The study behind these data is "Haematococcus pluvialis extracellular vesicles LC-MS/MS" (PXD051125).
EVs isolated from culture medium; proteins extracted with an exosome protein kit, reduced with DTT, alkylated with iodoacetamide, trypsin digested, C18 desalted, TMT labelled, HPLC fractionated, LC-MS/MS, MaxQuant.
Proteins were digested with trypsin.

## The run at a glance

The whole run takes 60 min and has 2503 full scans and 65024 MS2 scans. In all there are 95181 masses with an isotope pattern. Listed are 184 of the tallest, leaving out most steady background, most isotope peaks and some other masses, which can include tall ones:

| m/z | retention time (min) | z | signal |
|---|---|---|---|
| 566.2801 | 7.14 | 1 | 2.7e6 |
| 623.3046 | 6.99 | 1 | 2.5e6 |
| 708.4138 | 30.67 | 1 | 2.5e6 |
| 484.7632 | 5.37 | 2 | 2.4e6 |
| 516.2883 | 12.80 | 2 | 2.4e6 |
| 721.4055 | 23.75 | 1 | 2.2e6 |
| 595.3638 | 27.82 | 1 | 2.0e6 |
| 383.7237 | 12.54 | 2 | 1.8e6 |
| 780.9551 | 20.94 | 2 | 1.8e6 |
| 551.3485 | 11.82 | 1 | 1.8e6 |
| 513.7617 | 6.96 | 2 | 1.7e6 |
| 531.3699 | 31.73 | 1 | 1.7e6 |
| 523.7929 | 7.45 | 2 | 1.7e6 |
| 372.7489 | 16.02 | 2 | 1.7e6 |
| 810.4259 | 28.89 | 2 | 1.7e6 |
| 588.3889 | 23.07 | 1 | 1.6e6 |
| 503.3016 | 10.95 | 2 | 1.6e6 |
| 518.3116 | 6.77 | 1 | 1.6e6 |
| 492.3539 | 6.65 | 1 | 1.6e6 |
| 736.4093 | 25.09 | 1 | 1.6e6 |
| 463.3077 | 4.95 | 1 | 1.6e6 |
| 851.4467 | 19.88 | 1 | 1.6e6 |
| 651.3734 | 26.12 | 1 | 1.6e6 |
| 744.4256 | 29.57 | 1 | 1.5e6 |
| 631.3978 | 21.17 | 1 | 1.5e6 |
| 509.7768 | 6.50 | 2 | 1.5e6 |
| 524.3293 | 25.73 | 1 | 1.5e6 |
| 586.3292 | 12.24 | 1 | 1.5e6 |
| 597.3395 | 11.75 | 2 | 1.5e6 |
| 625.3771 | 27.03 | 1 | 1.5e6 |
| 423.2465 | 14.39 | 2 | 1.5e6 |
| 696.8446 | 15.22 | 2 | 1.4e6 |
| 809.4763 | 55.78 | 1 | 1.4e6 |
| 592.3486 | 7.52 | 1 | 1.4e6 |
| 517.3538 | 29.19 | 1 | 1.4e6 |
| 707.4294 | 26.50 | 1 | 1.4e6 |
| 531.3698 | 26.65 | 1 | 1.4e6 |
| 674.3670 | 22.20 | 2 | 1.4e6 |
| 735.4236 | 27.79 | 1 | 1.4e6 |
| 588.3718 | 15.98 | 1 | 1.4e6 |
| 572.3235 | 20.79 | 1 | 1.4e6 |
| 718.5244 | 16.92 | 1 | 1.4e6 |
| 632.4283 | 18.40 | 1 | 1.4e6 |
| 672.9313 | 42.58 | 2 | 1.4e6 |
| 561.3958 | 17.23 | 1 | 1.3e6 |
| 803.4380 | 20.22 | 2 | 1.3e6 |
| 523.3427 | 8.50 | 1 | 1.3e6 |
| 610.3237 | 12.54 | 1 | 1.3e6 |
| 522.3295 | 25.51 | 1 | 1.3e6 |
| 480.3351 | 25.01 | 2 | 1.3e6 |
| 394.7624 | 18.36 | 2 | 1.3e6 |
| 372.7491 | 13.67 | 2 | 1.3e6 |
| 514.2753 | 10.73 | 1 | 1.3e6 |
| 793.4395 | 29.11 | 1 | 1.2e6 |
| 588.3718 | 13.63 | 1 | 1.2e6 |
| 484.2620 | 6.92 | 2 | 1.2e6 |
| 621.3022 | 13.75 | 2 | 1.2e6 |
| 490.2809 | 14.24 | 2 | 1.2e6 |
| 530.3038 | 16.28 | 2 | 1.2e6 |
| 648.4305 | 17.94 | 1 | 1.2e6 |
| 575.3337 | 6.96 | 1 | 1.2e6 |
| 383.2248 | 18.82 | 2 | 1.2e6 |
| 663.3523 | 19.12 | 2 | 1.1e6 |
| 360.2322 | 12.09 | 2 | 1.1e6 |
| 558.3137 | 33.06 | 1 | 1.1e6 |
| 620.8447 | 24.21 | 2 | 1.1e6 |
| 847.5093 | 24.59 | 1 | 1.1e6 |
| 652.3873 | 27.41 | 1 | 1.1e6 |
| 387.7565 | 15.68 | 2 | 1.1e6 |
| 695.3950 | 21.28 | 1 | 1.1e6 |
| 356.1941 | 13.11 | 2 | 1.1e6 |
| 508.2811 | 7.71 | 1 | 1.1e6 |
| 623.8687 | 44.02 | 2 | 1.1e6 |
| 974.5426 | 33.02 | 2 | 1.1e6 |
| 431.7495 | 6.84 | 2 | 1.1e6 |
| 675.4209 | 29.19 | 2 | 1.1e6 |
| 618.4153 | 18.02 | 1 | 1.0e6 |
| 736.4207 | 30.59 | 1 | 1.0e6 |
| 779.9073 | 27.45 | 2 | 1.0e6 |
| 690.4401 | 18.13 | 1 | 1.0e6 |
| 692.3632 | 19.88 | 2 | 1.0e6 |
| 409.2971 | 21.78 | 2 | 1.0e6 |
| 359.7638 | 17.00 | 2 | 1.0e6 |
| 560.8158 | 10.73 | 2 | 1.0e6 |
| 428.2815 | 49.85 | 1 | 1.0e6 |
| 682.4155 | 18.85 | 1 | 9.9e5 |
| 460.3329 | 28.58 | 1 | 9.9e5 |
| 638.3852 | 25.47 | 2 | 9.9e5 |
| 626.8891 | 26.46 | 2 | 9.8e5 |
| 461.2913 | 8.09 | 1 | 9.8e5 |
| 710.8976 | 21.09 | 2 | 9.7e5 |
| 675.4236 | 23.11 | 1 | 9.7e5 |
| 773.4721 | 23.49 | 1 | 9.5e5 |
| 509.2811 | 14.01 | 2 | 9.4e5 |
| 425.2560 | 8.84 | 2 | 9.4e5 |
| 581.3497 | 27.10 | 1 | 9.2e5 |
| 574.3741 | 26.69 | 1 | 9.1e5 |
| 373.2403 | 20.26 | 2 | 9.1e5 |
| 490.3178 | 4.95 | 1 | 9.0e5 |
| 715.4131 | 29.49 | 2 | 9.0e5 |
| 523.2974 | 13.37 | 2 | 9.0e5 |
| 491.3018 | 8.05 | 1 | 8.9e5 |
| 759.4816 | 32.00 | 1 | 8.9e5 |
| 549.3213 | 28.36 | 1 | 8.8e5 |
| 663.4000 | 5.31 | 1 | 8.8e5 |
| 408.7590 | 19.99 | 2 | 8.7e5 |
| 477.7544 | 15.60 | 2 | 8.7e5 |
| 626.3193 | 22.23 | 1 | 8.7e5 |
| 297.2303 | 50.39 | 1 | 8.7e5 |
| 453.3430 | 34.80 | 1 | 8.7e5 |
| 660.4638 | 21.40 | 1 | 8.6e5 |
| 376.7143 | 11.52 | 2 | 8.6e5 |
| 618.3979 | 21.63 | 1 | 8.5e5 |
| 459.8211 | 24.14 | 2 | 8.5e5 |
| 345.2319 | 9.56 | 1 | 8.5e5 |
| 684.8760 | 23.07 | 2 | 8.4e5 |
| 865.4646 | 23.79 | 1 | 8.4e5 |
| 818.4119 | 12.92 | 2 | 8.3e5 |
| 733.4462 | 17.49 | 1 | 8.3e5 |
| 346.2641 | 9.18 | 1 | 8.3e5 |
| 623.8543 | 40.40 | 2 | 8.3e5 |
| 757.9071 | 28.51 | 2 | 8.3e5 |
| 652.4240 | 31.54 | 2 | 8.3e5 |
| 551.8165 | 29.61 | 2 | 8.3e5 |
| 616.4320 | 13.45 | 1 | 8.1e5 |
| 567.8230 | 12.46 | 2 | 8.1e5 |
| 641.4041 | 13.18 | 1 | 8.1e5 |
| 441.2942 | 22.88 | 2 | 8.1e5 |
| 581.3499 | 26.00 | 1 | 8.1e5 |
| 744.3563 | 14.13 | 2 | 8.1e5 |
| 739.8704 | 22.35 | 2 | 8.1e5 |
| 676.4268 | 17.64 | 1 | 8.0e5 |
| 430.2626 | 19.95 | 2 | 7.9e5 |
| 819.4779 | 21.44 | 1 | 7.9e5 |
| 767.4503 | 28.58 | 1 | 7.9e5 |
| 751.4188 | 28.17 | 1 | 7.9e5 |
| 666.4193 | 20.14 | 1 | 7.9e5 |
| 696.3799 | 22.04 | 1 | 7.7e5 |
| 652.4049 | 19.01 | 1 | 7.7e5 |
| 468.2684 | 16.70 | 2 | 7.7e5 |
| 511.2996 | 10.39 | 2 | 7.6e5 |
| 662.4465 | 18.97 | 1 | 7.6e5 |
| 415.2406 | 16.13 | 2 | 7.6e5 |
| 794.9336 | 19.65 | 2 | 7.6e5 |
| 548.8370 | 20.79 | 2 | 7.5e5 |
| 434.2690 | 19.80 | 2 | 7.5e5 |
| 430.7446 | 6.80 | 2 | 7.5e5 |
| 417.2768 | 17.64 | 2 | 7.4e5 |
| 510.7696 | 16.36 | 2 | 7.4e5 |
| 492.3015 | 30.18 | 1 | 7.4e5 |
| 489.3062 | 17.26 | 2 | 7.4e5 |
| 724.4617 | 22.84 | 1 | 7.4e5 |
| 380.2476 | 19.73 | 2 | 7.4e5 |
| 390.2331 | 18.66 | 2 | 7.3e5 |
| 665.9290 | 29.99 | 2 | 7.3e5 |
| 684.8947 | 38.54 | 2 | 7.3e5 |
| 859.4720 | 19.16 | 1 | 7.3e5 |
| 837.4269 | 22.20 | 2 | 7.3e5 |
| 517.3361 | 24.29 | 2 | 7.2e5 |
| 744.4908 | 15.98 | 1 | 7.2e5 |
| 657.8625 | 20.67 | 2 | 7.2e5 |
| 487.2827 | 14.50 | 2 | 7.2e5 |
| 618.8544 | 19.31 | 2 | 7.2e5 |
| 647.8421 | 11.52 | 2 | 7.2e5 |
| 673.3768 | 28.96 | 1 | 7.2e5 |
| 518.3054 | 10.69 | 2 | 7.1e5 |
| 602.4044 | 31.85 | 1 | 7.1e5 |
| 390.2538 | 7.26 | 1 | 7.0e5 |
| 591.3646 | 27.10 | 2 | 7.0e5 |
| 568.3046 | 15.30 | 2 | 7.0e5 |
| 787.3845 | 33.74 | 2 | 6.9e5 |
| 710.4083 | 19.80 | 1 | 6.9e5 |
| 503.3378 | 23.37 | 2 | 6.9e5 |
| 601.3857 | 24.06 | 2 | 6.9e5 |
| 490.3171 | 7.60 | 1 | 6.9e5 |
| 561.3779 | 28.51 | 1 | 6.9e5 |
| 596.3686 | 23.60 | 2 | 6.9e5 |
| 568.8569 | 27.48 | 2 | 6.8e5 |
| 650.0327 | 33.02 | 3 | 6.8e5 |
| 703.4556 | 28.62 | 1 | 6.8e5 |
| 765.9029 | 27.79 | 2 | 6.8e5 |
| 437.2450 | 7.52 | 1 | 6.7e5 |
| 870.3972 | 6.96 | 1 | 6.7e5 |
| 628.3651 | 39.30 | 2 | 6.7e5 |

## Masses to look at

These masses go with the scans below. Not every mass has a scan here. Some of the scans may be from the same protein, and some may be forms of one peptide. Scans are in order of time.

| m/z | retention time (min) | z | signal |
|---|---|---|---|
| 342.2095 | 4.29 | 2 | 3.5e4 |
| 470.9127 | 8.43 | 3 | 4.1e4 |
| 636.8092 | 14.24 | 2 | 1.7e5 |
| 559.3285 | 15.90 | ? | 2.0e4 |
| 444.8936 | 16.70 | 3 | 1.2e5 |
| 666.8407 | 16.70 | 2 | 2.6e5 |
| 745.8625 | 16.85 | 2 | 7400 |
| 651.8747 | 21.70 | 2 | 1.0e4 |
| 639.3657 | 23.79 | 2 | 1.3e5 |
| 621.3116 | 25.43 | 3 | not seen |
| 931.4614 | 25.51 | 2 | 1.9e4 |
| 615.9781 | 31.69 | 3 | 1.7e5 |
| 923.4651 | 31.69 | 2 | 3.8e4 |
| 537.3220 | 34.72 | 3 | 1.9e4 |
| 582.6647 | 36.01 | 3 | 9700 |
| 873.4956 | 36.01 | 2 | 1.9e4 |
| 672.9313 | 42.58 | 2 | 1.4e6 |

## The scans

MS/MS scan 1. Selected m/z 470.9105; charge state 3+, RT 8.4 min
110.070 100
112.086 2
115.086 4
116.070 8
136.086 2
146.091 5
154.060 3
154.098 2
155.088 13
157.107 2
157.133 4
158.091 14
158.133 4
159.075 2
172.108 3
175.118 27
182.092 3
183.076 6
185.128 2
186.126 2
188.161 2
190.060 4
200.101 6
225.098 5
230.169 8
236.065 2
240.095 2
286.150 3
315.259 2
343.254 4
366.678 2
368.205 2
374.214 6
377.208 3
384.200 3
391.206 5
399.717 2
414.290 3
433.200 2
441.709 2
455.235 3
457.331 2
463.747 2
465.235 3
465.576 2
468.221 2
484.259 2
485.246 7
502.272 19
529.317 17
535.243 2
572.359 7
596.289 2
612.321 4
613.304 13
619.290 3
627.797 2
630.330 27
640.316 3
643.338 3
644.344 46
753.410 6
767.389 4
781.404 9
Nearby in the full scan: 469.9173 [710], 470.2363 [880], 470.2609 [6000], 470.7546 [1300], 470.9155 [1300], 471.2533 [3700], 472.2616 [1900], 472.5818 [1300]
Explained peaks: Imm-H at 110.070 | Imm-R-NH3 at 112.086 | y1-H2O at 157.107 | y1-NH3 at 158.091 | QA-CO internal at 172.108 | y1 at 175.118 | QA internal at 200.101 | tag ion at 230.169 | y2-NH3 at 286.150 | a1 at 315.259 | b1 at 343.254 | y3 at 374.214 | y6^2 at 384.200 | b5^2 at 391.206 | b2 at 414.290 | y7-NH3^2 at 433.200 | y7^2 at 441.709 | b6^2 at 455.235 | precursor-NH3^3 at 465.235 | y4-H2O at 484.259 | y4-NH3 at 485.246 | y4 at 502.272 | b3 at 529.317 | y5-NH3 at 613.304 | y5 at 630.330 | b4 at 644.344 | a5 at 753.410 | y6 at 767.389 | b5 at 781.404
Leading candidate: [TMT6plex]-LADDHQQAQR
ID confidence: 90%

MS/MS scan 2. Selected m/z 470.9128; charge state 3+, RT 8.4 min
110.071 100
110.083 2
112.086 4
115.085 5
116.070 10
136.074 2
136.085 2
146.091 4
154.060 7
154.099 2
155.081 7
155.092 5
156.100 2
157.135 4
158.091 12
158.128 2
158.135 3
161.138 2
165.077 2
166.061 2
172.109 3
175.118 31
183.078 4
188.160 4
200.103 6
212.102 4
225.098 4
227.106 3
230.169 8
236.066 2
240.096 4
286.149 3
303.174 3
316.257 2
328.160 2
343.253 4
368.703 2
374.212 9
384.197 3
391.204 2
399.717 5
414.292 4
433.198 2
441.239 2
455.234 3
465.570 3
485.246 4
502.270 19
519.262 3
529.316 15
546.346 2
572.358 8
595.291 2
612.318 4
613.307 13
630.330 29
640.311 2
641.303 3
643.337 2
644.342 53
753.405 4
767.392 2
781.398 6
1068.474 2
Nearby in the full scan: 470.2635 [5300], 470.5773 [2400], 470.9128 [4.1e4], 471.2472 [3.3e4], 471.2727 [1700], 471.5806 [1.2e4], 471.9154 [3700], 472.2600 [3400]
The same precursor as scan 1 and at about the same time. Shared peaks include that scan's b5^2, b6^2, y1, y3, y4, y5, y6 and y6^2.
Explained peaks: Imm-H at 110.071 | Imm-R-NH3 at 112.086 | y1-NH3 at 158.091 | QA-CO internal at 172.109 | y1 at 175.118 | QA internal at 200.103 | tag ion at 230.169 | y2-NH3 at 286.149 | y2 at 303.174 | QQA internal at 328.160 | b1 at 343.253 | y3 at 374.212 | y6^2 at 384.197 | b5^2 at 391.204 | b2 at 414.292 | y7-NH3^2 at 433.198 | b6^2 at 455.234 | y4-NH3 at 485.246 | y4 at 502.270 | b7^2 at 519.262 | b3 at 529.316 | y5-NH3 at 613.307 | y5 at 630.330 | b4 at 644.342 | a5 at 753.405 | y6 at 767.392 | b5 at 781.398 | y9 at 1068.474
Leading candidate: [TMT6plex]-LADDHQQAQR
ID confidence: 99%

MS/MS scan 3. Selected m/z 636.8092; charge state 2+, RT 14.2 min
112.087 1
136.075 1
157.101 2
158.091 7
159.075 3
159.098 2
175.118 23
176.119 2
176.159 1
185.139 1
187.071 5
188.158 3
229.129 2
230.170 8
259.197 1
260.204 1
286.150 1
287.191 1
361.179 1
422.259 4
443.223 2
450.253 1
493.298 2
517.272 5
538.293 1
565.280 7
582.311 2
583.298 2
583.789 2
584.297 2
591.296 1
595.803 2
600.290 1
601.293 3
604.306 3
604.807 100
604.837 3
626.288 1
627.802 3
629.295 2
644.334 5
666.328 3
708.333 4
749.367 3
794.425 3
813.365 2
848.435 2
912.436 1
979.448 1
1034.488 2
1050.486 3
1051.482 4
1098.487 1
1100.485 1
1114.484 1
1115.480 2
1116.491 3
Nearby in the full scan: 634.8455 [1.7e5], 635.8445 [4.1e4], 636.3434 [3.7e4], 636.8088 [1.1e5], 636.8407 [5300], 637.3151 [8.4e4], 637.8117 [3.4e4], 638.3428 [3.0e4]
Explained peaks: Imm-R-NH3 at 112.087 | Imm-Y at 136.075 | y1-NH3 at 158.091 | y1 at 175.118 | y1 13C at 176.119 | tag ion at 230.170 | a1 at 259.197 | y2-H2O at 286.150 | b1 at 287.191 | y3 at 361.179 | a2 at 422.259 | y4-NH3 at 443.223 | b2 at 450.253 | b3 at 565.280 | precursor-CH4SO^2 at 604.807 | precursor-H2O^2 at 627.802 | y6-CH4SO at 644.334 | b4 at 666.328 | y6 at 708.333 | b5-CH4SO at 749.367 | b5 at 813.365 | b6-CH4SO at 848.435 | b6 at 912.436 | b8 at 1098.487
Leading candidate: [TMT6plex]-GYDTM[Oxidation]VGER
ID confidence: 99%

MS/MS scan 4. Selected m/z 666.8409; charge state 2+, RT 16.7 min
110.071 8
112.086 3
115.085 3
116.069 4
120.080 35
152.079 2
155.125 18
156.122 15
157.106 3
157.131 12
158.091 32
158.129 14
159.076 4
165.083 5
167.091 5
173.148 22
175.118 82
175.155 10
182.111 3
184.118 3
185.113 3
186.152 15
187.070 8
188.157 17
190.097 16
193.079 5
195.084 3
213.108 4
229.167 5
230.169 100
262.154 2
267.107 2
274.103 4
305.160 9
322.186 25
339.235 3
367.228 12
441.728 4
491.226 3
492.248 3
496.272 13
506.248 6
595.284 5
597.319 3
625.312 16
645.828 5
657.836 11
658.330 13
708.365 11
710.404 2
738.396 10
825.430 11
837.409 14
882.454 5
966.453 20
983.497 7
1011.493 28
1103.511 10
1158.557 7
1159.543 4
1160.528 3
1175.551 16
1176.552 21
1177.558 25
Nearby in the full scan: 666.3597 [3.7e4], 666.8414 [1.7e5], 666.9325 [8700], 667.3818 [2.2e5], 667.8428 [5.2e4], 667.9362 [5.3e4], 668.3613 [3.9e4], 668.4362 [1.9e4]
Explained peaks: Imm-H at 110.071 | Imm-R-NH3 at 112.086 | Imm-F at 120.080 | y1-H2O at 157.106 | y1-NH3 at 158.091 | GE-CO internal at 159.076 | y1 at 175.118 | GE internal at 187.070 | tag ion at 230.169 | SGE internal at 274.103 | y2-NH3 at 305.160 | y2 at 322.186 | a1 at 339.235 | b1 at 367.228 | b6^2 at 441.728 | y4-NH3 at 491.226 | b2 at 496.272 | b7^2 at 506.248 | y5 at 595.284 | a3 at 597.319 | b3 at 625.312 | precursor-H2O^2 at 657.836 | precursor-NH3^2 at 658.330 | y6 at 708.365 | a4 at 710.404 | b4 at 738.396 | b5 at 825.430 | y7 at 837.409 | b6 at 882.454 | y8 at 966.453 | a7 at 983.497 | b7 at 1011.493 | b8 at 1158.557
Leading candidate: [TMT6plex]-HEELSGEFR
ID confidence: 99%

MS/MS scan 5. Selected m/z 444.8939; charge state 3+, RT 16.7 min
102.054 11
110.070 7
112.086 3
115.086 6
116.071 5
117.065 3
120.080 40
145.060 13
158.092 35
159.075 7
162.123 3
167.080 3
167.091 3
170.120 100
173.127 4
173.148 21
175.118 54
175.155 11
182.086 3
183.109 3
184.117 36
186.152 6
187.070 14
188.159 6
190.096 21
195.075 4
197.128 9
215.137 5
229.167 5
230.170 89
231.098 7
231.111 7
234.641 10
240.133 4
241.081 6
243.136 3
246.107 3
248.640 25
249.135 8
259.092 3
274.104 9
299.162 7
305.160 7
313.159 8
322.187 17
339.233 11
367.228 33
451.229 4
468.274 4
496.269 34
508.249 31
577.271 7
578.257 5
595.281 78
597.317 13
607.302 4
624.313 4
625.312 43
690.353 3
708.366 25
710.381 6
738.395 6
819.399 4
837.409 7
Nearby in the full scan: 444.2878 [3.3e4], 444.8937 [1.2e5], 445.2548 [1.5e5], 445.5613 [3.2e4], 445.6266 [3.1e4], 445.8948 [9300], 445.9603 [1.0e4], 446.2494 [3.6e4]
Same neutral mass as scan 4, at another charge and at about the same time. Shared peaks include scan 4's b2, b3, b4, y1, y2, y5, y6 and y7.
Explained peaks: Imm-E at 102.054 | Imm-H at 110.070 | Imm-R-NH3 at 112.086 | SG-CO internal at 117.065 | Imm-F at 120.080 | SG internal at 145.060 | y1-NH3 at 158.092 | GE-CO internal at 159.075 | y1 at 175.118 | b1^2 at 184.117 | GE internal at 187.070 | tag ion at 230.170 | EE-CO internal at 231.098 | EE-H2O internal at 241.081 | b2^2 at 248.640 | EE internal at 259.092 | SGE internal at 274.104 | y2-NH3 at 305.160 | b3^2 at 313.159 | y2 at 322.187 | a1 at 339.233 | b1 at 367.228 | y3 at 451.229 | a2 at 468.274 | b2 at 496.269 | y4 at 508.249 | y5-H2O at 577.271 | y5-NH3 at 578.257 | y5 at 595.281 | a3 at 597.317 | b3-H2O at 607.302 | b3 at 625.312 | y6-H2O at 690.353 | y6 at 708.366 | b4 at 738.395 | y7-H2O at 819.399 | y7 at 837.409
Leading candidate: [TMT6plex]-HEELSGEFR
ID confidence: 99%

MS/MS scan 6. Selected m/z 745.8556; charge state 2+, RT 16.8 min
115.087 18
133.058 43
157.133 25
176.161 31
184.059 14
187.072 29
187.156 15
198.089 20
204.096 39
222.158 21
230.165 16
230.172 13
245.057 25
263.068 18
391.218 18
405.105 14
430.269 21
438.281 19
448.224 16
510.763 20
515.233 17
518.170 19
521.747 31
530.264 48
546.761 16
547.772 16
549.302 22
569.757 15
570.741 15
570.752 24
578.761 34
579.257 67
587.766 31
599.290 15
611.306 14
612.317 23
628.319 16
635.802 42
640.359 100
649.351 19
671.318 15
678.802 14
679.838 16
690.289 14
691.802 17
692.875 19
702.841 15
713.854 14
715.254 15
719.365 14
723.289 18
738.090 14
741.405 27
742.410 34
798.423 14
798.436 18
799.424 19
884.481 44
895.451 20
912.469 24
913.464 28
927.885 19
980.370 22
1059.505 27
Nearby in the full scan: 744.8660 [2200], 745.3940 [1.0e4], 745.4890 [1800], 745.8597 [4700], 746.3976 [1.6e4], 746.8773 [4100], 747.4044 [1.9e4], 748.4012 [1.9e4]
Explained peaks: y2-NH3 at 187.072 | y2 at 204.096 | b5 at 640.359 | precursor-CH4SO^2 at 713.854 | b6 at 741.405 | a8 at 884.481 | b8-NH3 at 895.451 | b8 at 912.469 | b9 at 1059.505
Leading candidate: [TMT6plex]-AAGPNTGNM[Oxidation]DLAN
ID confidence: 99%

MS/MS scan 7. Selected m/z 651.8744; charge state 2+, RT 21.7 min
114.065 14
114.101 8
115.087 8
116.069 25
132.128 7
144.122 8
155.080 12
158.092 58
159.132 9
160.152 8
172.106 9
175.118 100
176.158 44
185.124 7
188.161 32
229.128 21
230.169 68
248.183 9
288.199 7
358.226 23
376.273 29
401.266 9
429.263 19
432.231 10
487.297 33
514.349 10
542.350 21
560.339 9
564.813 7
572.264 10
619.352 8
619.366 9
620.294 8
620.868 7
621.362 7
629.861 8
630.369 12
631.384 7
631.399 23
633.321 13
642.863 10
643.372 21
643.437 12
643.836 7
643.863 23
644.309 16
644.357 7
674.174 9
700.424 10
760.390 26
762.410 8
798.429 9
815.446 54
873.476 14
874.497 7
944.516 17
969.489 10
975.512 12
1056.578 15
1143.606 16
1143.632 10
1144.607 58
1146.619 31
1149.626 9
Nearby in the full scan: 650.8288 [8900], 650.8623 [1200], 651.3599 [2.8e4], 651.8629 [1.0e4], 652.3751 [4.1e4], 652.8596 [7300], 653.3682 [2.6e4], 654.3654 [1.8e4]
Explained peaks: y1-NH3 at 158.092 | y1 at 175.118 | y2-NH3 at 229.128 | tag ion at 230.169 | b1 at 358.226 | a2 at 401.266 | b2 at 429.263 | y4 at 487.297 | a3 at 514.349 | b3 at 542.350 | precursor-NH3^2 at 642.863 | b5 at 700.424 | y7 at 760.390 | b6-NH3 at 798.429 | b6 at 815.446 | y8 at 873.476 | y9 at 944.516 | b8 at 1056.578
Leading candidate: [TMT6plex]-QALGTDLQAR selected as M+1
ID confidence: 99%

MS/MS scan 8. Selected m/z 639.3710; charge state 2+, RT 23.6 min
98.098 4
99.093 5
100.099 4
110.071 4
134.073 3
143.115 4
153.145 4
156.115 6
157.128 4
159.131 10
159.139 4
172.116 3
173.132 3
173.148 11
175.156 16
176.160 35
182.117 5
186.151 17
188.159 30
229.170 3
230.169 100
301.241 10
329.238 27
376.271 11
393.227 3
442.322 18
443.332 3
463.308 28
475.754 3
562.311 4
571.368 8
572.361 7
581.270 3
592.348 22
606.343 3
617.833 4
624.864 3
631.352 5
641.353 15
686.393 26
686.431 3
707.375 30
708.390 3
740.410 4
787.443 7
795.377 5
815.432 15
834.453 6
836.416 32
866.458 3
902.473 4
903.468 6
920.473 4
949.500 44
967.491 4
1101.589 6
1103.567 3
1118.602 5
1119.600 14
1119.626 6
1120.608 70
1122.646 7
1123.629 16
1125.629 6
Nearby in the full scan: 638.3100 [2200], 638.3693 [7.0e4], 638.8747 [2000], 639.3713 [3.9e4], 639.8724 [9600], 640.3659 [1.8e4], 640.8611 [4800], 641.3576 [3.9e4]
Explained peaks: tag ion at 230.169 | a1 at 301.241 | b1 at 329.238 | y1 at 376.271 | b2 at 442.322 | y2 at 463.308 | b3 at 571.368 | y3 at 592.348 | b4 at 686.393 | y4 at 707.375 | a5 at 787.443 | b5 at 815.432 | y5 at 836.416 | b6 at 902.473 | y6 at 949.500
Leading candidate: [TMT6plex]-VLEDESK[TMT6plex]
ID confidence: 99%

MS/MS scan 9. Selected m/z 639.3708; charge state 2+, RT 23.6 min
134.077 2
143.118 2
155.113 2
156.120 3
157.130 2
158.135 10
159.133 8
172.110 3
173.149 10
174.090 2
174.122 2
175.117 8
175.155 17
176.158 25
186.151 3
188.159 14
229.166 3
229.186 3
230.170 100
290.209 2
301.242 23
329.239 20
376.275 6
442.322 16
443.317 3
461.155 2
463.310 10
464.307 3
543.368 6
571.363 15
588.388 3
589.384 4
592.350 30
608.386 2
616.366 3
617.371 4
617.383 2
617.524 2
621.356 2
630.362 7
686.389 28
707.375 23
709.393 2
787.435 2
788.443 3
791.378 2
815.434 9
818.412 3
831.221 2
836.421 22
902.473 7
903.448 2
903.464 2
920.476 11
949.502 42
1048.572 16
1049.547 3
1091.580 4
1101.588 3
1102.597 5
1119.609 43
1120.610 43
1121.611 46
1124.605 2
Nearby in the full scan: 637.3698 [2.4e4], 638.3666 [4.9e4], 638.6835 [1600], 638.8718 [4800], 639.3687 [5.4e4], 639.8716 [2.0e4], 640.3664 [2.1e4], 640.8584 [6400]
The same precursor as scan 8 and at about the same time. Shared peaks include that scan's b5, b6, y1, y2, y3, y4, y5 and y6.
Explained peaks: tag ion at 230.170 | a1 at 301.242 | b1 at 329.239 | y1 at 376.275 | b2 at 442.322 | y2 at 463.310 | a3 at 543.368 | b3 at 571.363 | y3 at 592.350 | precursor-H2O^2 at 630.362 | b4 at 686.389 | y4 at 707.375 | a5 at 787.435 | b5 at 815.434 | y5-H2O at 818.412 | y5 at 836.421 | b6 at 902.473 | y6 at 949.502
Leading candidate: [TMT6plex]-VLEDESK[TMT6plex]
ID confidence: 99%

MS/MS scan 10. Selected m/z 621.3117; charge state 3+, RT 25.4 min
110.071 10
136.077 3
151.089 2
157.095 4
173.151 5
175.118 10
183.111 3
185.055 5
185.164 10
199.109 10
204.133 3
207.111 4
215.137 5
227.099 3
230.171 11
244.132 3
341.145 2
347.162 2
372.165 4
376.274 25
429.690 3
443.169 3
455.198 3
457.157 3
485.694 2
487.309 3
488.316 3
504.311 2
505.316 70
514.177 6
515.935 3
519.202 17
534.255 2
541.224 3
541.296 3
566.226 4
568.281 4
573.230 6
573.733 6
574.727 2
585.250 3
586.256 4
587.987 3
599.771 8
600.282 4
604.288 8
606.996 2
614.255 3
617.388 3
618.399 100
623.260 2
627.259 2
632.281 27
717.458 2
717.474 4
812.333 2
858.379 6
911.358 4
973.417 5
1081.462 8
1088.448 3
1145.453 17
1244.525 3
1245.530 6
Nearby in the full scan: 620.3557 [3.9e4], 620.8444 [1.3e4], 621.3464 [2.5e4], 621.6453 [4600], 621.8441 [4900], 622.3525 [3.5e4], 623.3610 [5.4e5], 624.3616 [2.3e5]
Explained peaks: Imm-H at 110.071 | Imm-Y at 136.077 | GV internal at 157.095 | a2 at 207.111 | tag ion at 230.171 | b3 at 372.165 | y1 at 376.274 | b7^2 at 429.690 | PEDD internal at 457.157 | y2-H2O at 487.309 | y2 at 505.316 | PEDDG internal at 514.177 | b4 at 519.202 | b10^2 at 573.230 | b10^2 13C at 573.733 | a5 at 604.288 | y3 at 618.399 | b5 at 632.281 | y4 at 717.474 | b7 at 858.379 | b8 at 973.417 | b9 at 1088.448 | b10 at 1145.453 | b11 at 1244.525
Leading candidate: AYHM[Oxidation]LPEDDGVLEK[TMT6plex]
ID confidence: 99%

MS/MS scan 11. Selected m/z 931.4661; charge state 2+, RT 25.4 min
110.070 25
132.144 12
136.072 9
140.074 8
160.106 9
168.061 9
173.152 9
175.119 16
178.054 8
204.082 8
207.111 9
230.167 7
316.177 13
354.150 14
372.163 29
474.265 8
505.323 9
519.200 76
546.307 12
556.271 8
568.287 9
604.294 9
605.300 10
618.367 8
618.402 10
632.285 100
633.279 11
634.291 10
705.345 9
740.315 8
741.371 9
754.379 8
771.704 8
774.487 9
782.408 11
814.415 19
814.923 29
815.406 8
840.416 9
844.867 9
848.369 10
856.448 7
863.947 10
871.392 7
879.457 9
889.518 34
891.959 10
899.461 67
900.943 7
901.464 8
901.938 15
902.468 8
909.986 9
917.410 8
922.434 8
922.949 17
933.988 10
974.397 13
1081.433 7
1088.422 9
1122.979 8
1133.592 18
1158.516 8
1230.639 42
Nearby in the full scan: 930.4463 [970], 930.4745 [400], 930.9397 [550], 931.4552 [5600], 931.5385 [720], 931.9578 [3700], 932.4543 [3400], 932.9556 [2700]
The same neutral mass as scan 10, at another charge and at about the same time. Shared peaks include scan 10's b3, b4, b5, y2 and y3.
Explained peaks: Imm-H at 110.070 | a2 at 207.111 | b3-H2O at 354.150 | b3 at 372.163 | y2 at 505.323 | b4 at 519.200 | b5-CH4SO at 568.287 | a5 at 604.294 | y3 at 618.402 | b5 at 632.285 | y5 at 774.487 | y12-CH4SO^2 at 782.408 | y12^2 at 814.415 | y12^2 13C at 814.923 | y6 at 889.518 | precursor-CH4SO^2 at 899.461 | precursor-NH3^2 at 922.949 | b9 at 1088.422 | y8 at 1133.592 | y9 at 1230.639
Leading candidate: AYHM[Oxidation]LPEDDGVLEK[TMT6plex]
ID confidence: 99%

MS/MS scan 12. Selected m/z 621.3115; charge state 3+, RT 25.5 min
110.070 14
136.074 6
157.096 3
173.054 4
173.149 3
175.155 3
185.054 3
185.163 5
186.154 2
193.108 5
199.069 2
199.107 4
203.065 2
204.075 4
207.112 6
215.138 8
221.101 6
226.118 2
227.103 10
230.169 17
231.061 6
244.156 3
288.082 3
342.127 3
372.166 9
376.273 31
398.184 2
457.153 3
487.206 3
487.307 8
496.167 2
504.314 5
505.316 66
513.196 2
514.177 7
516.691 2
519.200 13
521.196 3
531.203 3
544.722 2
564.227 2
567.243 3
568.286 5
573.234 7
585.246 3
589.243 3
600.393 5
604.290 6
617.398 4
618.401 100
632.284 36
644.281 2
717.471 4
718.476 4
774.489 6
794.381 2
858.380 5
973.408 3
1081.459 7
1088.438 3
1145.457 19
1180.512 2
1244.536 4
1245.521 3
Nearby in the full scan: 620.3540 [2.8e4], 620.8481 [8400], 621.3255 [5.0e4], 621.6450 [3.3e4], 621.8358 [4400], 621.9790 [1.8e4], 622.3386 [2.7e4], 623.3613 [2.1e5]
Same precursor as scan 10 and at about the same time. Recurring here: scan 10's b9, b10, b10^2, b11, y1, y2, y3 and y4.
Explained peaks: Imm-H at 110.070 | Imm-Y at 136.074 | GV internal at 157.096 | DG internal at 173.054 | PE-CO internal at 199.107 | DD-CO internal at 203.065 | a2 at 207.112 | PE internal at 227.103 | tag ion at 230.169 | DD internal at 231.061 | y2-H2O^2 at 244.156 | DDG internal at 288.082 | PED internal at 342.127 | b3 at 372.166 | y1 at 376.273 | HM[Oxidation]L internal at 398.184 | PEDD internal at 457.153 | b8^2 at 487.206 | y2-H2O at 487.307 | y2 at 505.316 | PEDDG internal at 514.177 | b4 at 519.200 | b9^2 at 544.722 | b10-H2O^2 at 564.227 | b5-CH4SO at 568.286 | b10^2 at 573.234 | y3-H2O at 600.393 | a5 at 604.290 | y3 at 618.401 | b5 at 632.284 | y4 at 717.471 | y5 at 774.489 | b7-CH4SO at 794.381 | b7 at 858.380 | b8 at 973.408 | b10-CH4SO at 1081.459 | b9 at 1088.438 | b10 at 1145.457 | b11 at 1244.536
Leading candidate: AYHM[Oxidation]LPEDDGVLEK[TMT6plex]
ID confidence: 99%

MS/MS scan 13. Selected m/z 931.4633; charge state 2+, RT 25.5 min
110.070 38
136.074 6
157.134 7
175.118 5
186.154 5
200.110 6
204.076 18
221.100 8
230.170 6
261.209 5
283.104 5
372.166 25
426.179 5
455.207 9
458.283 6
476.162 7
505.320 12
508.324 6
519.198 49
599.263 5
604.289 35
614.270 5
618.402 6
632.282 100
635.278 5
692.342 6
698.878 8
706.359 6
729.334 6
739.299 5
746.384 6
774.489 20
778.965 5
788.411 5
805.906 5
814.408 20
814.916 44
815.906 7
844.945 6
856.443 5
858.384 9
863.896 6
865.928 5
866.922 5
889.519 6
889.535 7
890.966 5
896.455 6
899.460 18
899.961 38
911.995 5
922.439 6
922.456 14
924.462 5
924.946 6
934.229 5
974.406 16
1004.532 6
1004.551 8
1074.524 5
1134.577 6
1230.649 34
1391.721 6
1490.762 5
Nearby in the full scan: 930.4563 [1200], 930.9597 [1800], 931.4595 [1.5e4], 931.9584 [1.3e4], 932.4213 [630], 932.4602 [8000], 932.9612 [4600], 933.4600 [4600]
The same neutral mass as scan 12, at another charge and at about the same time. Shared peaks include that scan's b3, b4, b5, b7, y2, y3 and y5.
Explained peaks: Imm-H at 110.070 | Imm-Y at 136.074 | tag ion at 230.170 | b3 at 372.166 | b4-CH4SO at 455.207 | y2 at 505.320 | b4 at 519.198 | a5 at 604.289 | b5-H2O at 614.270 | y3 at 618.402 | b5 at 632.282 | b6 at 729.334 | y5 at 774.489 | y12-NH3^2 at 805.906 | y12^2 at 814.408 | b7 at 858.384 | y6 at 889.519 | precursor-CH4SO^2 at 899.460 | precursor-H2O^2 at 922.456 | y7 at 1004.551 | y9 at 1230.649 | y11 at 1490.762
Leading candidate: AYHM[Oxidation]LPEDDGVLEK[TMT6plex]
ID confidence: 99%

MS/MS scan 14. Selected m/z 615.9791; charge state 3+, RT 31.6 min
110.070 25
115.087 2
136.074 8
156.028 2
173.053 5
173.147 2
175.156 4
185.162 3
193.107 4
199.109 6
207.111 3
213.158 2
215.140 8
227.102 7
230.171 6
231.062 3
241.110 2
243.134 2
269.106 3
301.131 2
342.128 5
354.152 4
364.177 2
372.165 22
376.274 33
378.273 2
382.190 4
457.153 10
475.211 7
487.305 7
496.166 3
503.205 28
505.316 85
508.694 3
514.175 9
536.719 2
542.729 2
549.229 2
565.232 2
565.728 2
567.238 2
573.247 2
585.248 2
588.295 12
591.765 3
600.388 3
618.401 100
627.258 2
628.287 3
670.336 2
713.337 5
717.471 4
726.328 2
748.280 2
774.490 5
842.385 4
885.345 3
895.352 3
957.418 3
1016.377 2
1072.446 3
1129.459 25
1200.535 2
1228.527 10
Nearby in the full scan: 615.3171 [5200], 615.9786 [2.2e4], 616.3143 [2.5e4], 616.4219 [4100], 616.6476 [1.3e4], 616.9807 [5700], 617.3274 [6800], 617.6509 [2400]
Against scan 13, this peptide measures about 16.00 Da lighter. Shared peaks include that scan's b3, y2, y3 and y5. Moved by the same mass: scan 13's b4 to 503.205, b6 to 713.337, b7 to 842.385.
Explained peaks: Imm-H at 110.070 | Imm-Y at 136.074 | VL-CO internal at 185.162 | PE-CO internal at 199.109 | a2 at 207.111 | VL internal at 213.158 | LE-CO internal at 215.140 | PE internal at 227.102 | tag ion at 230.171 | DD internal at 231.062 | HM-CO internal at 241.110 | LE internal at 243.134 | HM internal at 269.106 | YH internal at 301.131 | PED internal at 342.128 | b3-H2O at 354.152 | b3 at 372.165 | y1 at 376.274 | HML internal at 382.190 | PEDD internal at 457.153 | a4 at 475.211 | y2-H2O at 487.305 | b4 at 503.205 | y2 at 505.316 | PEDDG internal at 514.175 | b9^2 at 536.719 | b10^2 at 565.232 | y3-H2O at 600.388 | y3 at 618.401 | b6 at 713.337 | y4 at 717.471 | y5 at 774.490 | b7 at 842.385 | b8 at 957.418 | b9 at 1072.446 | b10 at 1129.459 | a11 at 1200.535 | b11 at 1228.527
Leading candidate: AYHMLPEDDGVLEK[TMT6plex]
ID confidence: 99%

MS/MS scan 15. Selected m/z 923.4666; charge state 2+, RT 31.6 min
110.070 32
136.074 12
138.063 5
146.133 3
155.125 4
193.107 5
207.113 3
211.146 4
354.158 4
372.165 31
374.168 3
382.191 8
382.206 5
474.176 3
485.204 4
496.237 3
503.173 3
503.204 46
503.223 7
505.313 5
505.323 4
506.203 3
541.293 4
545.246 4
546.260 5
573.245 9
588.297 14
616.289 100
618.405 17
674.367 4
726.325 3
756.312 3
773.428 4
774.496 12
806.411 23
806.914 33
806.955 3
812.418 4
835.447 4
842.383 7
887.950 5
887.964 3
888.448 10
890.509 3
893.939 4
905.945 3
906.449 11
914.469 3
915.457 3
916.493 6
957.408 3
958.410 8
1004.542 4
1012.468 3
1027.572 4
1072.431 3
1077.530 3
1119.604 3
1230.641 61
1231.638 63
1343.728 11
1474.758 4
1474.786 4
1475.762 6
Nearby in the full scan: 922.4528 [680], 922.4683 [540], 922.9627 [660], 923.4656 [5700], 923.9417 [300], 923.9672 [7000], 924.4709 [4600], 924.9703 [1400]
Same neutral mass as scan 14, at another charge and at about the same time. The peaks in common include scan 14's b3, b4, b7, b8, b9, y2, y3 and y5.
Explained peaks: Imm-H at 110.070 | Imm-Y at 136.074 | a2 at 207.113 | b3-H2O at 354.158 | b3 at 372.165 | HML internal at 382.191 | b4 at 503.204 | y2 at 505.323 | a5 at 588.297 | b5 at 616.289 | y3 at 618.405 | y5 at 774.496 | y12^2 at 806.411 | y12^2 13C at 806.914 | b7 at 842.383 | y13^2 at 887.950 | y13^2 13C at 888.448 | precursor-H2O^2 at 914.469 | b8 at 957.408 | y7 at 1004.542 | b9 at 1072.431 | y9 at 1230.641 | y9 13C at 1231.638 | y10 at 1343.728 | y11 at 1474.758 | y11 13C at 1475.762
Leading candidate: AYHMLPEDDGVLEK[TMT6plex]
ID confidence: 99%

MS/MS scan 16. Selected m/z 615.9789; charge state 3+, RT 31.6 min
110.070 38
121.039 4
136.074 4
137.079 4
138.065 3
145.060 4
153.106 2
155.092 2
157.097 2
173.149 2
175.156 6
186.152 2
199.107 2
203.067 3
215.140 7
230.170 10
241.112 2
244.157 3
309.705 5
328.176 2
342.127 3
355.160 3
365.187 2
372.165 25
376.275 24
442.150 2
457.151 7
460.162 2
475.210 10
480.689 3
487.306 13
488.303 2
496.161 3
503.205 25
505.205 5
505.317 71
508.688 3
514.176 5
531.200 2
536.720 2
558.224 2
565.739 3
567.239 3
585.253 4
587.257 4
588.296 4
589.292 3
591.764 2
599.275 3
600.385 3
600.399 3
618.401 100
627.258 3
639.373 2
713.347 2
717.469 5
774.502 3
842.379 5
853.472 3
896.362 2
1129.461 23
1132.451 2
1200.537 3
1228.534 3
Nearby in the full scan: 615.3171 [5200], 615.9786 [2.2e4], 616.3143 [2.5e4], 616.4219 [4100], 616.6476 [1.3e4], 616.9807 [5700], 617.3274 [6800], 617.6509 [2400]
Same precursor as scan 14 and at about the same time. The peaks in common include scan 14's b9^2, b10, b11, y1, y2, y3, y4 and y5.
Explained peaks: Imm-H at 110.070 | Imm-Y at 136.074 | GV internal at 157.097 | tag ion at 230.170 | y2-H2O^2 at 244.157 | y3^2 at 309.705 | PED internal at 342.127 | b3 at 372.165 | y1 at 376.275 | a4 at 475.210 | y2-H2O at 487.306 | b4 at 503.205 | y2 at 505.317 | PEDDG internal at 514.176 | b9^2 at 536.720 | y3-H2O at 600.385 | y3 at 618.401 | b6 at 713.347 | y4 at 717.469 | y5 at 774.502 | b7 at 842.379 | b10 at 1129.461 | a11 at 1200.537 | b11 at 1228.534
Leading candidate: AYHMLPEDDGVLEK[TMT6plex]
ID confidence: 99%

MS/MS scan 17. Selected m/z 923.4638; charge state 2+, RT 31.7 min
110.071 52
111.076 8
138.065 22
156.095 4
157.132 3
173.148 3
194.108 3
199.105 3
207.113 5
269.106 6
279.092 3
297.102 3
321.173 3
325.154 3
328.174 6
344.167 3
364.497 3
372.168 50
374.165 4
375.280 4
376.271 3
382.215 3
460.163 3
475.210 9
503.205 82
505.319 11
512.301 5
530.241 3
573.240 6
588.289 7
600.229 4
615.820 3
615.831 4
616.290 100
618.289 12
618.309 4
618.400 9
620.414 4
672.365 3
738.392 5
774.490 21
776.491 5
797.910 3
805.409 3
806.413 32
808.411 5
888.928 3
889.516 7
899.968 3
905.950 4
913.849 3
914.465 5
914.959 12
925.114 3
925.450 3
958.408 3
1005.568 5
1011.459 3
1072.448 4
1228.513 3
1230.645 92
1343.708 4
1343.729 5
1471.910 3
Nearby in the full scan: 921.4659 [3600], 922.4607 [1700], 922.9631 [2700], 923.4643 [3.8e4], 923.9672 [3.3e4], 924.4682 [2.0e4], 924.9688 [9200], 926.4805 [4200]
Same neutral mass as scan 16, in a different charge state and at about the same time. Shared peaks include that scan's b3, b4, b11, y1, y2, y3 and y5.
Explained peaks: Imm-H at 110.071 | Imm-H 13C at 111.076 | a2 at 207.113 | HM internal at 269.106 | a3 at 344.167 | b3 at 372.168 | y1 at 376.271 | a4 at 475.210 | b4 at 503.205 | y2 at 505.319 | y9^2 at 615.820 | b5 at 616.290 | y3 at 618.400 | y10^2 at 672.365 | y5 at 774.490 | y12-NH3^2 at 797.910 | y12^2 at 806.413 | y6 at 889.516 | precursor-H2O^2 at 914.465 | precursor-NH3^2 at 914.959 | b9 at 1072.448 | b11 at 1228.513 | y9 at 1230.645 | y10 at 1343.729
Leading candidate: AYHMLPEDDGVLEK[TMT6plex]
ID confidence: 99%

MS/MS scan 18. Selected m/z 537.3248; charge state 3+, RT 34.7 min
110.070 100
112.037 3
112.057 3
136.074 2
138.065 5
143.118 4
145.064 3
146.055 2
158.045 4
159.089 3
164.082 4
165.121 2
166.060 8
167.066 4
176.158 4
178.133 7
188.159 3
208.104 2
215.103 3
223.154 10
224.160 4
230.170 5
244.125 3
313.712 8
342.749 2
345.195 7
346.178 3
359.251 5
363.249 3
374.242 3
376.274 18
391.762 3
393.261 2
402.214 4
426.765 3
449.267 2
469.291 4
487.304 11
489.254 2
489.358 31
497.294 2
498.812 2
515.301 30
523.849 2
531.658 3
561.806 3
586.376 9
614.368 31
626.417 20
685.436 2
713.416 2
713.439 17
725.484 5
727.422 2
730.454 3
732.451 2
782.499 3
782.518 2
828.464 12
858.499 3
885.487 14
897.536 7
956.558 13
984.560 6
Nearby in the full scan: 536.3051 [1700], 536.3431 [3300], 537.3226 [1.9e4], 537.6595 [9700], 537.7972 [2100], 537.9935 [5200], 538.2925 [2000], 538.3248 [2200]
Explained peaks: Imm-H at 110.070 | VN[Deamidated] internal at 215.103 | tag ion at 230.170 | y3^2 at 313.712 | b1 at 345.195 | y1-NH3 at 359.251 | y4^2 at 363.249 | y1 at 376.274 | y5^2 at 391.762 | b2 at 402.214 | y6^2 at 449.267 | a3 at 487.304 | y2 at 489.358 | b3-H2O at 497.294 | y7^2 at 498.812 | b3 at 515.301 | precursor-NH3^3 at 531.658 | a4 at 586.376 | b4 at 614.368 | y3 at 626.417 | b5 at 713.439 | y4 at 725.484 | y5 at 782.499 | b6 at 828.464 | b7 at 885.487 | y6 at 897.536 | a8 at 956.558 | b8 at 984.560
Leading candidate: [TMT6plex]-DGLVVN[Deamidated]GVHIK[TMT6plex]
ID confidence: 99%

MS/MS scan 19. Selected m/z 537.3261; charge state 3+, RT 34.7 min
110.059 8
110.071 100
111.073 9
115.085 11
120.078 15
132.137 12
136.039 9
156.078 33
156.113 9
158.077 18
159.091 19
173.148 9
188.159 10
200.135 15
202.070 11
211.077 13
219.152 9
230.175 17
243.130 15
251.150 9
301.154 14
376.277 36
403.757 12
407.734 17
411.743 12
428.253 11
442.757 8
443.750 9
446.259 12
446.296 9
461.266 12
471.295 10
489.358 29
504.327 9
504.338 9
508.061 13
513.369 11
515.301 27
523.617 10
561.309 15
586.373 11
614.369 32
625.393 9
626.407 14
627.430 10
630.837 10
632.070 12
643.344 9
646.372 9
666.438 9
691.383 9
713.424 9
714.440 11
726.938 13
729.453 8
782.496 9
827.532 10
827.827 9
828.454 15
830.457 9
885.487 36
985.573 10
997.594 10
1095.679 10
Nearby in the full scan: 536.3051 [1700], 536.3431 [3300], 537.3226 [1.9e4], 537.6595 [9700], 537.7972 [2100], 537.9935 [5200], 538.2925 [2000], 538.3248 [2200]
Same precursor as scan 18 and at about the same time. Recurring here: scan 18's b3, b4, b6, b7, y1, y2, y3 and y5.
Explained peaks: Imm-H at 110.071 | y1 at 376.277 | y2 at 489.358 | b3 at 515.301 | b9^2 at 561.309 | a4 at 586.373 | b4 at 614.369 | y3 at 626.407 | y5 at 782.496 | b6 at 828.454 | b7 at 885.487 | y8 at 1095.679
Leading candidate: [TMT6plex]-DGLVVN[Deamidated]GVHIK[TMT6plex]
ID confidence: 98%

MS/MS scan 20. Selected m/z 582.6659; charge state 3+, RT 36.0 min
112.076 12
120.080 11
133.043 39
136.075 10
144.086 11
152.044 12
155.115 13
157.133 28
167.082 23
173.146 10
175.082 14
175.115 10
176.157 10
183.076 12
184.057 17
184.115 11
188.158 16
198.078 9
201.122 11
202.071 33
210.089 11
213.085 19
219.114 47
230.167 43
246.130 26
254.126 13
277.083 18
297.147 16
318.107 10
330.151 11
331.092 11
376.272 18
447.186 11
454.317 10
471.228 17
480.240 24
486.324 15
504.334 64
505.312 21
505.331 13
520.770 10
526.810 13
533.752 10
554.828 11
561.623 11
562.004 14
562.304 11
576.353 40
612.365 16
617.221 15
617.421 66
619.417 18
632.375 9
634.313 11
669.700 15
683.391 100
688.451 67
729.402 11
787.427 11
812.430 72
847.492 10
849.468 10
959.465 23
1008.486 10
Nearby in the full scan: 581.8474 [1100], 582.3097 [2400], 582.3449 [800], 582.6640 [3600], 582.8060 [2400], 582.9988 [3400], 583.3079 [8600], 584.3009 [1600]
Explained peaks: y1 at 376.272 | AEM[Oxidation]V internal at 447.186 | y2-H2O at 486.324 | y2 at 504.334 | b4 at 612.365 | PDGAEM[Oxidation] internal at 617.221 | y3 at 617.421 | b5 at 683.391 | y4 at 688.451 | b6 at 812.430 | b7 at 959.465
Leading candidate: [TMT6plex]-LPDGAEM[Oxidation]VALQK[TMT6plex]
ID confidence: 99%

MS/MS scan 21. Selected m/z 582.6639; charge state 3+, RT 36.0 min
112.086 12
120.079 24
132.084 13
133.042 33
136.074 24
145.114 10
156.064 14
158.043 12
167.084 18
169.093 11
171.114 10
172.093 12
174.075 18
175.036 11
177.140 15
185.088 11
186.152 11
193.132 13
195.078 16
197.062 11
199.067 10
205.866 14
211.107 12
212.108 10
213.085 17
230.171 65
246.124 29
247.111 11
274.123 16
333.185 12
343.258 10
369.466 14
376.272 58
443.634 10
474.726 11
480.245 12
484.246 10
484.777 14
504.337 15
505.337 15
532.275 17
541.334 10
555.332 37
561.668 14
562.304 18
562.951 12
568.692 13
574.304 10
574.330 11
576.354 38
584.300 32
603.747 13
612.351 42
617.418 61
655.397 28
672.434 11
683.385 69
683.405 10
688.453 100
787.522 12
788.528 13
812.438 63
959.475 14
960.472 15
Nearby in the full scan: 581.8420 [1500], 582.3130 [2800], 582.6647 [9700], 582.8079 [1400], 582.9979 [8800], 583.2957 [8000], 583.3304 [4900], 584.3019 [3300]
Same precursor as scan 20 and at about the same time. Shared peaks include that scan's b4, b5, b6, b7, y1, y2, y3 and y4.
Explained peaks: tag ion at 230.171 | b1 at 343.258 | y1 at 376.272 | y2 at 504.337 | b3 at 555.332 | b4 at 612.351 | y3 at 617.418 | a5 at 655.397 | b5 at 683.385 | y4 at 688.453 | y5 at 787.522 | b6 at 812.438 | b7 at 959.475 | b7 13C at 960.472
Leading candidate: [TMT6plex]-LPDGAEM[Oxidation]VALQK[TMT6plex]
ID confidence: 99%

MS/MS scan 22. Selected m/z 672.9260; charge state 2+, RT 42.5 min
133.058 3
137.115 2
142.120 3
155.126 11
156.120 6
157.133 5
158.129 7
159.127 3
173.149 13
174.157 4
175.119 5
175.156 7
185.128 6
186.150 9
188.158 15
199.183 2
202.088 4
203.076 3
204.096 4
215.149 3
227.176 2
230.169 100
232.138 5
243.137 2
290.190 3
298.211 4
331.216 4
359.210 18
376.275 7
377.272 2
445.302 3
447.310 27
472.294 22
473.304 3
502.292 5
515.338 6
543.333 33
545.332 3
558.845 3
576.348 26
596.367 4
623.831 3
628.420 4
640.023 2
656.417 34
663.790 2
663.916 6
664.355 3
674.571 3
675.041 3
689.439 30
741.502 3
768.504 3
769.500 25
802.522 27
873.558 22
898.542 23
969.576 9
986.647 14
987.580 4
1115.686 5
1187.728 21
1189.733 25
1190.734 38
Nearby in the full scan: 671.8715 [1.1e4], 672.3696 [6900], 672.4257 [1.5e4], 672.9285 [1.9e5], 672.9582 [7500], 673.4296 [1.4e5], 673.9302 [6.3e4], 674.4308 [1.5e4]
Explained peaks: LA-CO internal at 157.133 | LA internal at 185.128 | LL internal at 227.176 | tag ion at 230.169 | LAL internal at 298.211 | a1 at 331.216 | b1 at 359.210 | y1 at 376.275 | y2 at 447.310 | b2 at 472.294 | a3 at 515.338 | b3 at 543.333 | y3 at 576.348 | a4 at 628.420 | b4 at 656.417 | precursor-H2O^2 at 663.916 | y4 at 689.439 | a5 at 741.502 | b5 at 769.500 | y5 at 802.522 | y6 at 873.558 | b6 at 898.542 | b7 at 969.576 | y7 at 986.647
Leading candidate: [TMT6plex]-ELALLEAK[TMT6plex]
ID confidence: 99%

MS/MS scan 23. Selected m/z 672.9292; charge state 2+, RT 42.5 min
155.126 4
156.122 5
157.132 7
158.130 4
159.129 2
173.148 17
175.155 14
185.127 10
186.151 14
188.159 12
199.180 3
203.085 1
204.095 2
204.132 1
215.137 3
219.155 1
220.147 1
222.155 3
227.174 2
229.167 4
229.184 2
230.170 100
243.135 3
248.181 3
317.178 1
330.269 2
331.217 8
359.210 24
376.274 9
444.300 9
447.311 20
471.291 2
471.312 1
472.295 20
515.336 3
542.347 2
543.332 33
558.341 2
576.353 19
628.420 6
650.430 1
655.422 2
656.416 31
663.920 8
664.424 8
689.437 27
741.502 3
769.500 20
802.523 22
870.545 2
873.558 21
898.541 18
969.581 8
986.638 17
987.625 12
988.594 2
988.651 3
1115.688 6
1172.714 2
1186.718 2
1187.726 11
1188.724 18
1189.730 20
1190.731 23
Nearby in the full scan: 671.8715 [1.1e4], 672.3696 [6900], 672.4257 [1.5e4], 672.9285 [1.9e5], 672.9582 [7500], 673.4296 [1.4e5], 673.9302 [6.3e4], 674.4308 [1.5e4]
The same precursor as scan 22 and at about the same time. The peaks in common include scan 22's b7, y1, y2, y3, y4, y5, y6 and y7.
Explained peaks: LA-CO internal at 157.132 | LA internal at 185.127 | LL-CO internal at 199.180 | LE-CO internal at 215.137 | LL internal at 227.174 | tag ion at 230.170 | LE internal at 243.135 | a1 at 331.217 | b1 at 359.210 | y1 at 376.274 | a2 at 444.300 | y2 at 447.311 | b2 at 472.295 | a3 at 515.336 | b3 at 543.332 | y3-H2O at 558.341 | y3 at 576.353 | a4 at 628.420 | b4 at 656.416 | precursor-H2O^2 at 663.920 | precursor-H2O^2 13C at 664.424 | y4 at 689.437 | a5 at 741.502 | b5 at 769.500 | y5 at 802.523 | a6 at 870.545 | y6 at 873.558 | b6 at 898.541 | b7 at 969.581 | y7 at 986.638
Leading candidate: [TMT6plex]-ELALLEAK[TMT6plex]
ID confidence: 99%

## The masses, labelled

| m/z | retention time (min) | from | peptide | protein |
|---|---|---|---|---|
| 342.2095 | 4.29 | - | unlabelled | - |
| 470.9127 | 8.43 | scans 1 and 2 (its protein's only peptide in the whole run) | [TMT6plex]-LADDHQQAQR | Beta_elim_lyase domain-containing protein (A0A699YHD9) (rests on one peptide) |
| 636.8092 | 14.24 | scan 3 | [TMT6plex]-GYDTM[Oxidation]VGER | Mitochondrial half-size ABC transporter, membrane protein (A0A699Z8Y4) |
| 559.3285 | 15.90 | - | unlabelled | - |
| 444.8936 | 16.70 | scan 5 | [TMT6plex]-HEELSGEFR | Nucleosome assembly protein (A0A699Z6D3) |
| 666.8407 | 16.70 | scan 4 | [TMT6plex]-HEELSGEFR | Nucleosome assembly protein (A0A699Z6D3) |
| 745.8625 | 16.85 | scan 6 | [TMT6plex]-AAGPNTGNM[Oxidation]DLAN | Nucleotide-diphospho-sugar transferase domain-containing protein (A0A699YVS3) |
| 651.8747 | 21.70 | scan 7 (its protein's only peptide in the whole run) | [TMT6plex]-QALGTDLQAR selected as M+1 | Uncharacterized protein (A0A699ZAC4) (rests on one peptide) |
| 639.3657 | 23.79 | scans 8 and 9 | [TMT6plex]-VLEDESK[TMT6plex] | AAA domain-containing protein (A0A699ZE12) |
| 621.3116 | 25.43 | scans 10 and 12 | AYHM[Oxidation]LPEDDGVLEK[TMT6plex] | Nucleosome assembly protein (A0A699Z6D3) |
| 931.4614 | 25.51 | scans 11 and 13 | AYHM[Oxidation]LPEDDGVLEK[TMT6plex] | Nucleosome assembly protein (A0A699Z6D3) |
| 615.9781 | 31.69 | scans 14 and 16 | AYHMLPEDDGVLEK[TMT6plex] | Nucleosome assembly protein (A0A699Z6D3) |
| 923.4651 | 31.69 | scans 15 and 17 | AYHMLPEDDGVLEK[TMT6plex] | Nucleosome assembly protein (A0A699Z6D3) |
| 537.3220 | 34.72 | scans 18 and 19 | [TMT6plex]-DGLVVN[Deamidated]GVHIK[TMT6plex] | Glyceraldehyde-3-phosphate dehydrogenase (A0A6A0AB96) |
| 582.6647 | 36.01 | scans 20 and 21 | [TMT6plex]-LPDGAEM[Oxidation]VALQK[TMT6plex] | Ribonuclease (A0A6A0A8B1) |
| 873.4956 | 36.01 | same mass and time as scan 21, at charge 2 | [TMT6plex]-LPDGAEM[Oxidation]VALQK[TMT6plex] | Ribonuclease (A0A6A0A8B1) |
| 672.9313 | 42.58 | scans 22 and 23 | [TMT6plex]-ELALLEAK[TMT6plex] | Nucleosome assembly protein (A0A699Z6D3) |

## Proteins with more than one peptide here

- Scans 4, 5, 10, 11, 12, 13, 14, 15, 16, 17, 22 and 23: 3 peptides of Nucleosome assembly protein (HaLaN_10781, A0A699Z6D3, Haematococcus lacustris). These scans cover residues 44-52, 54-61 and 108-121 of its 235 residues.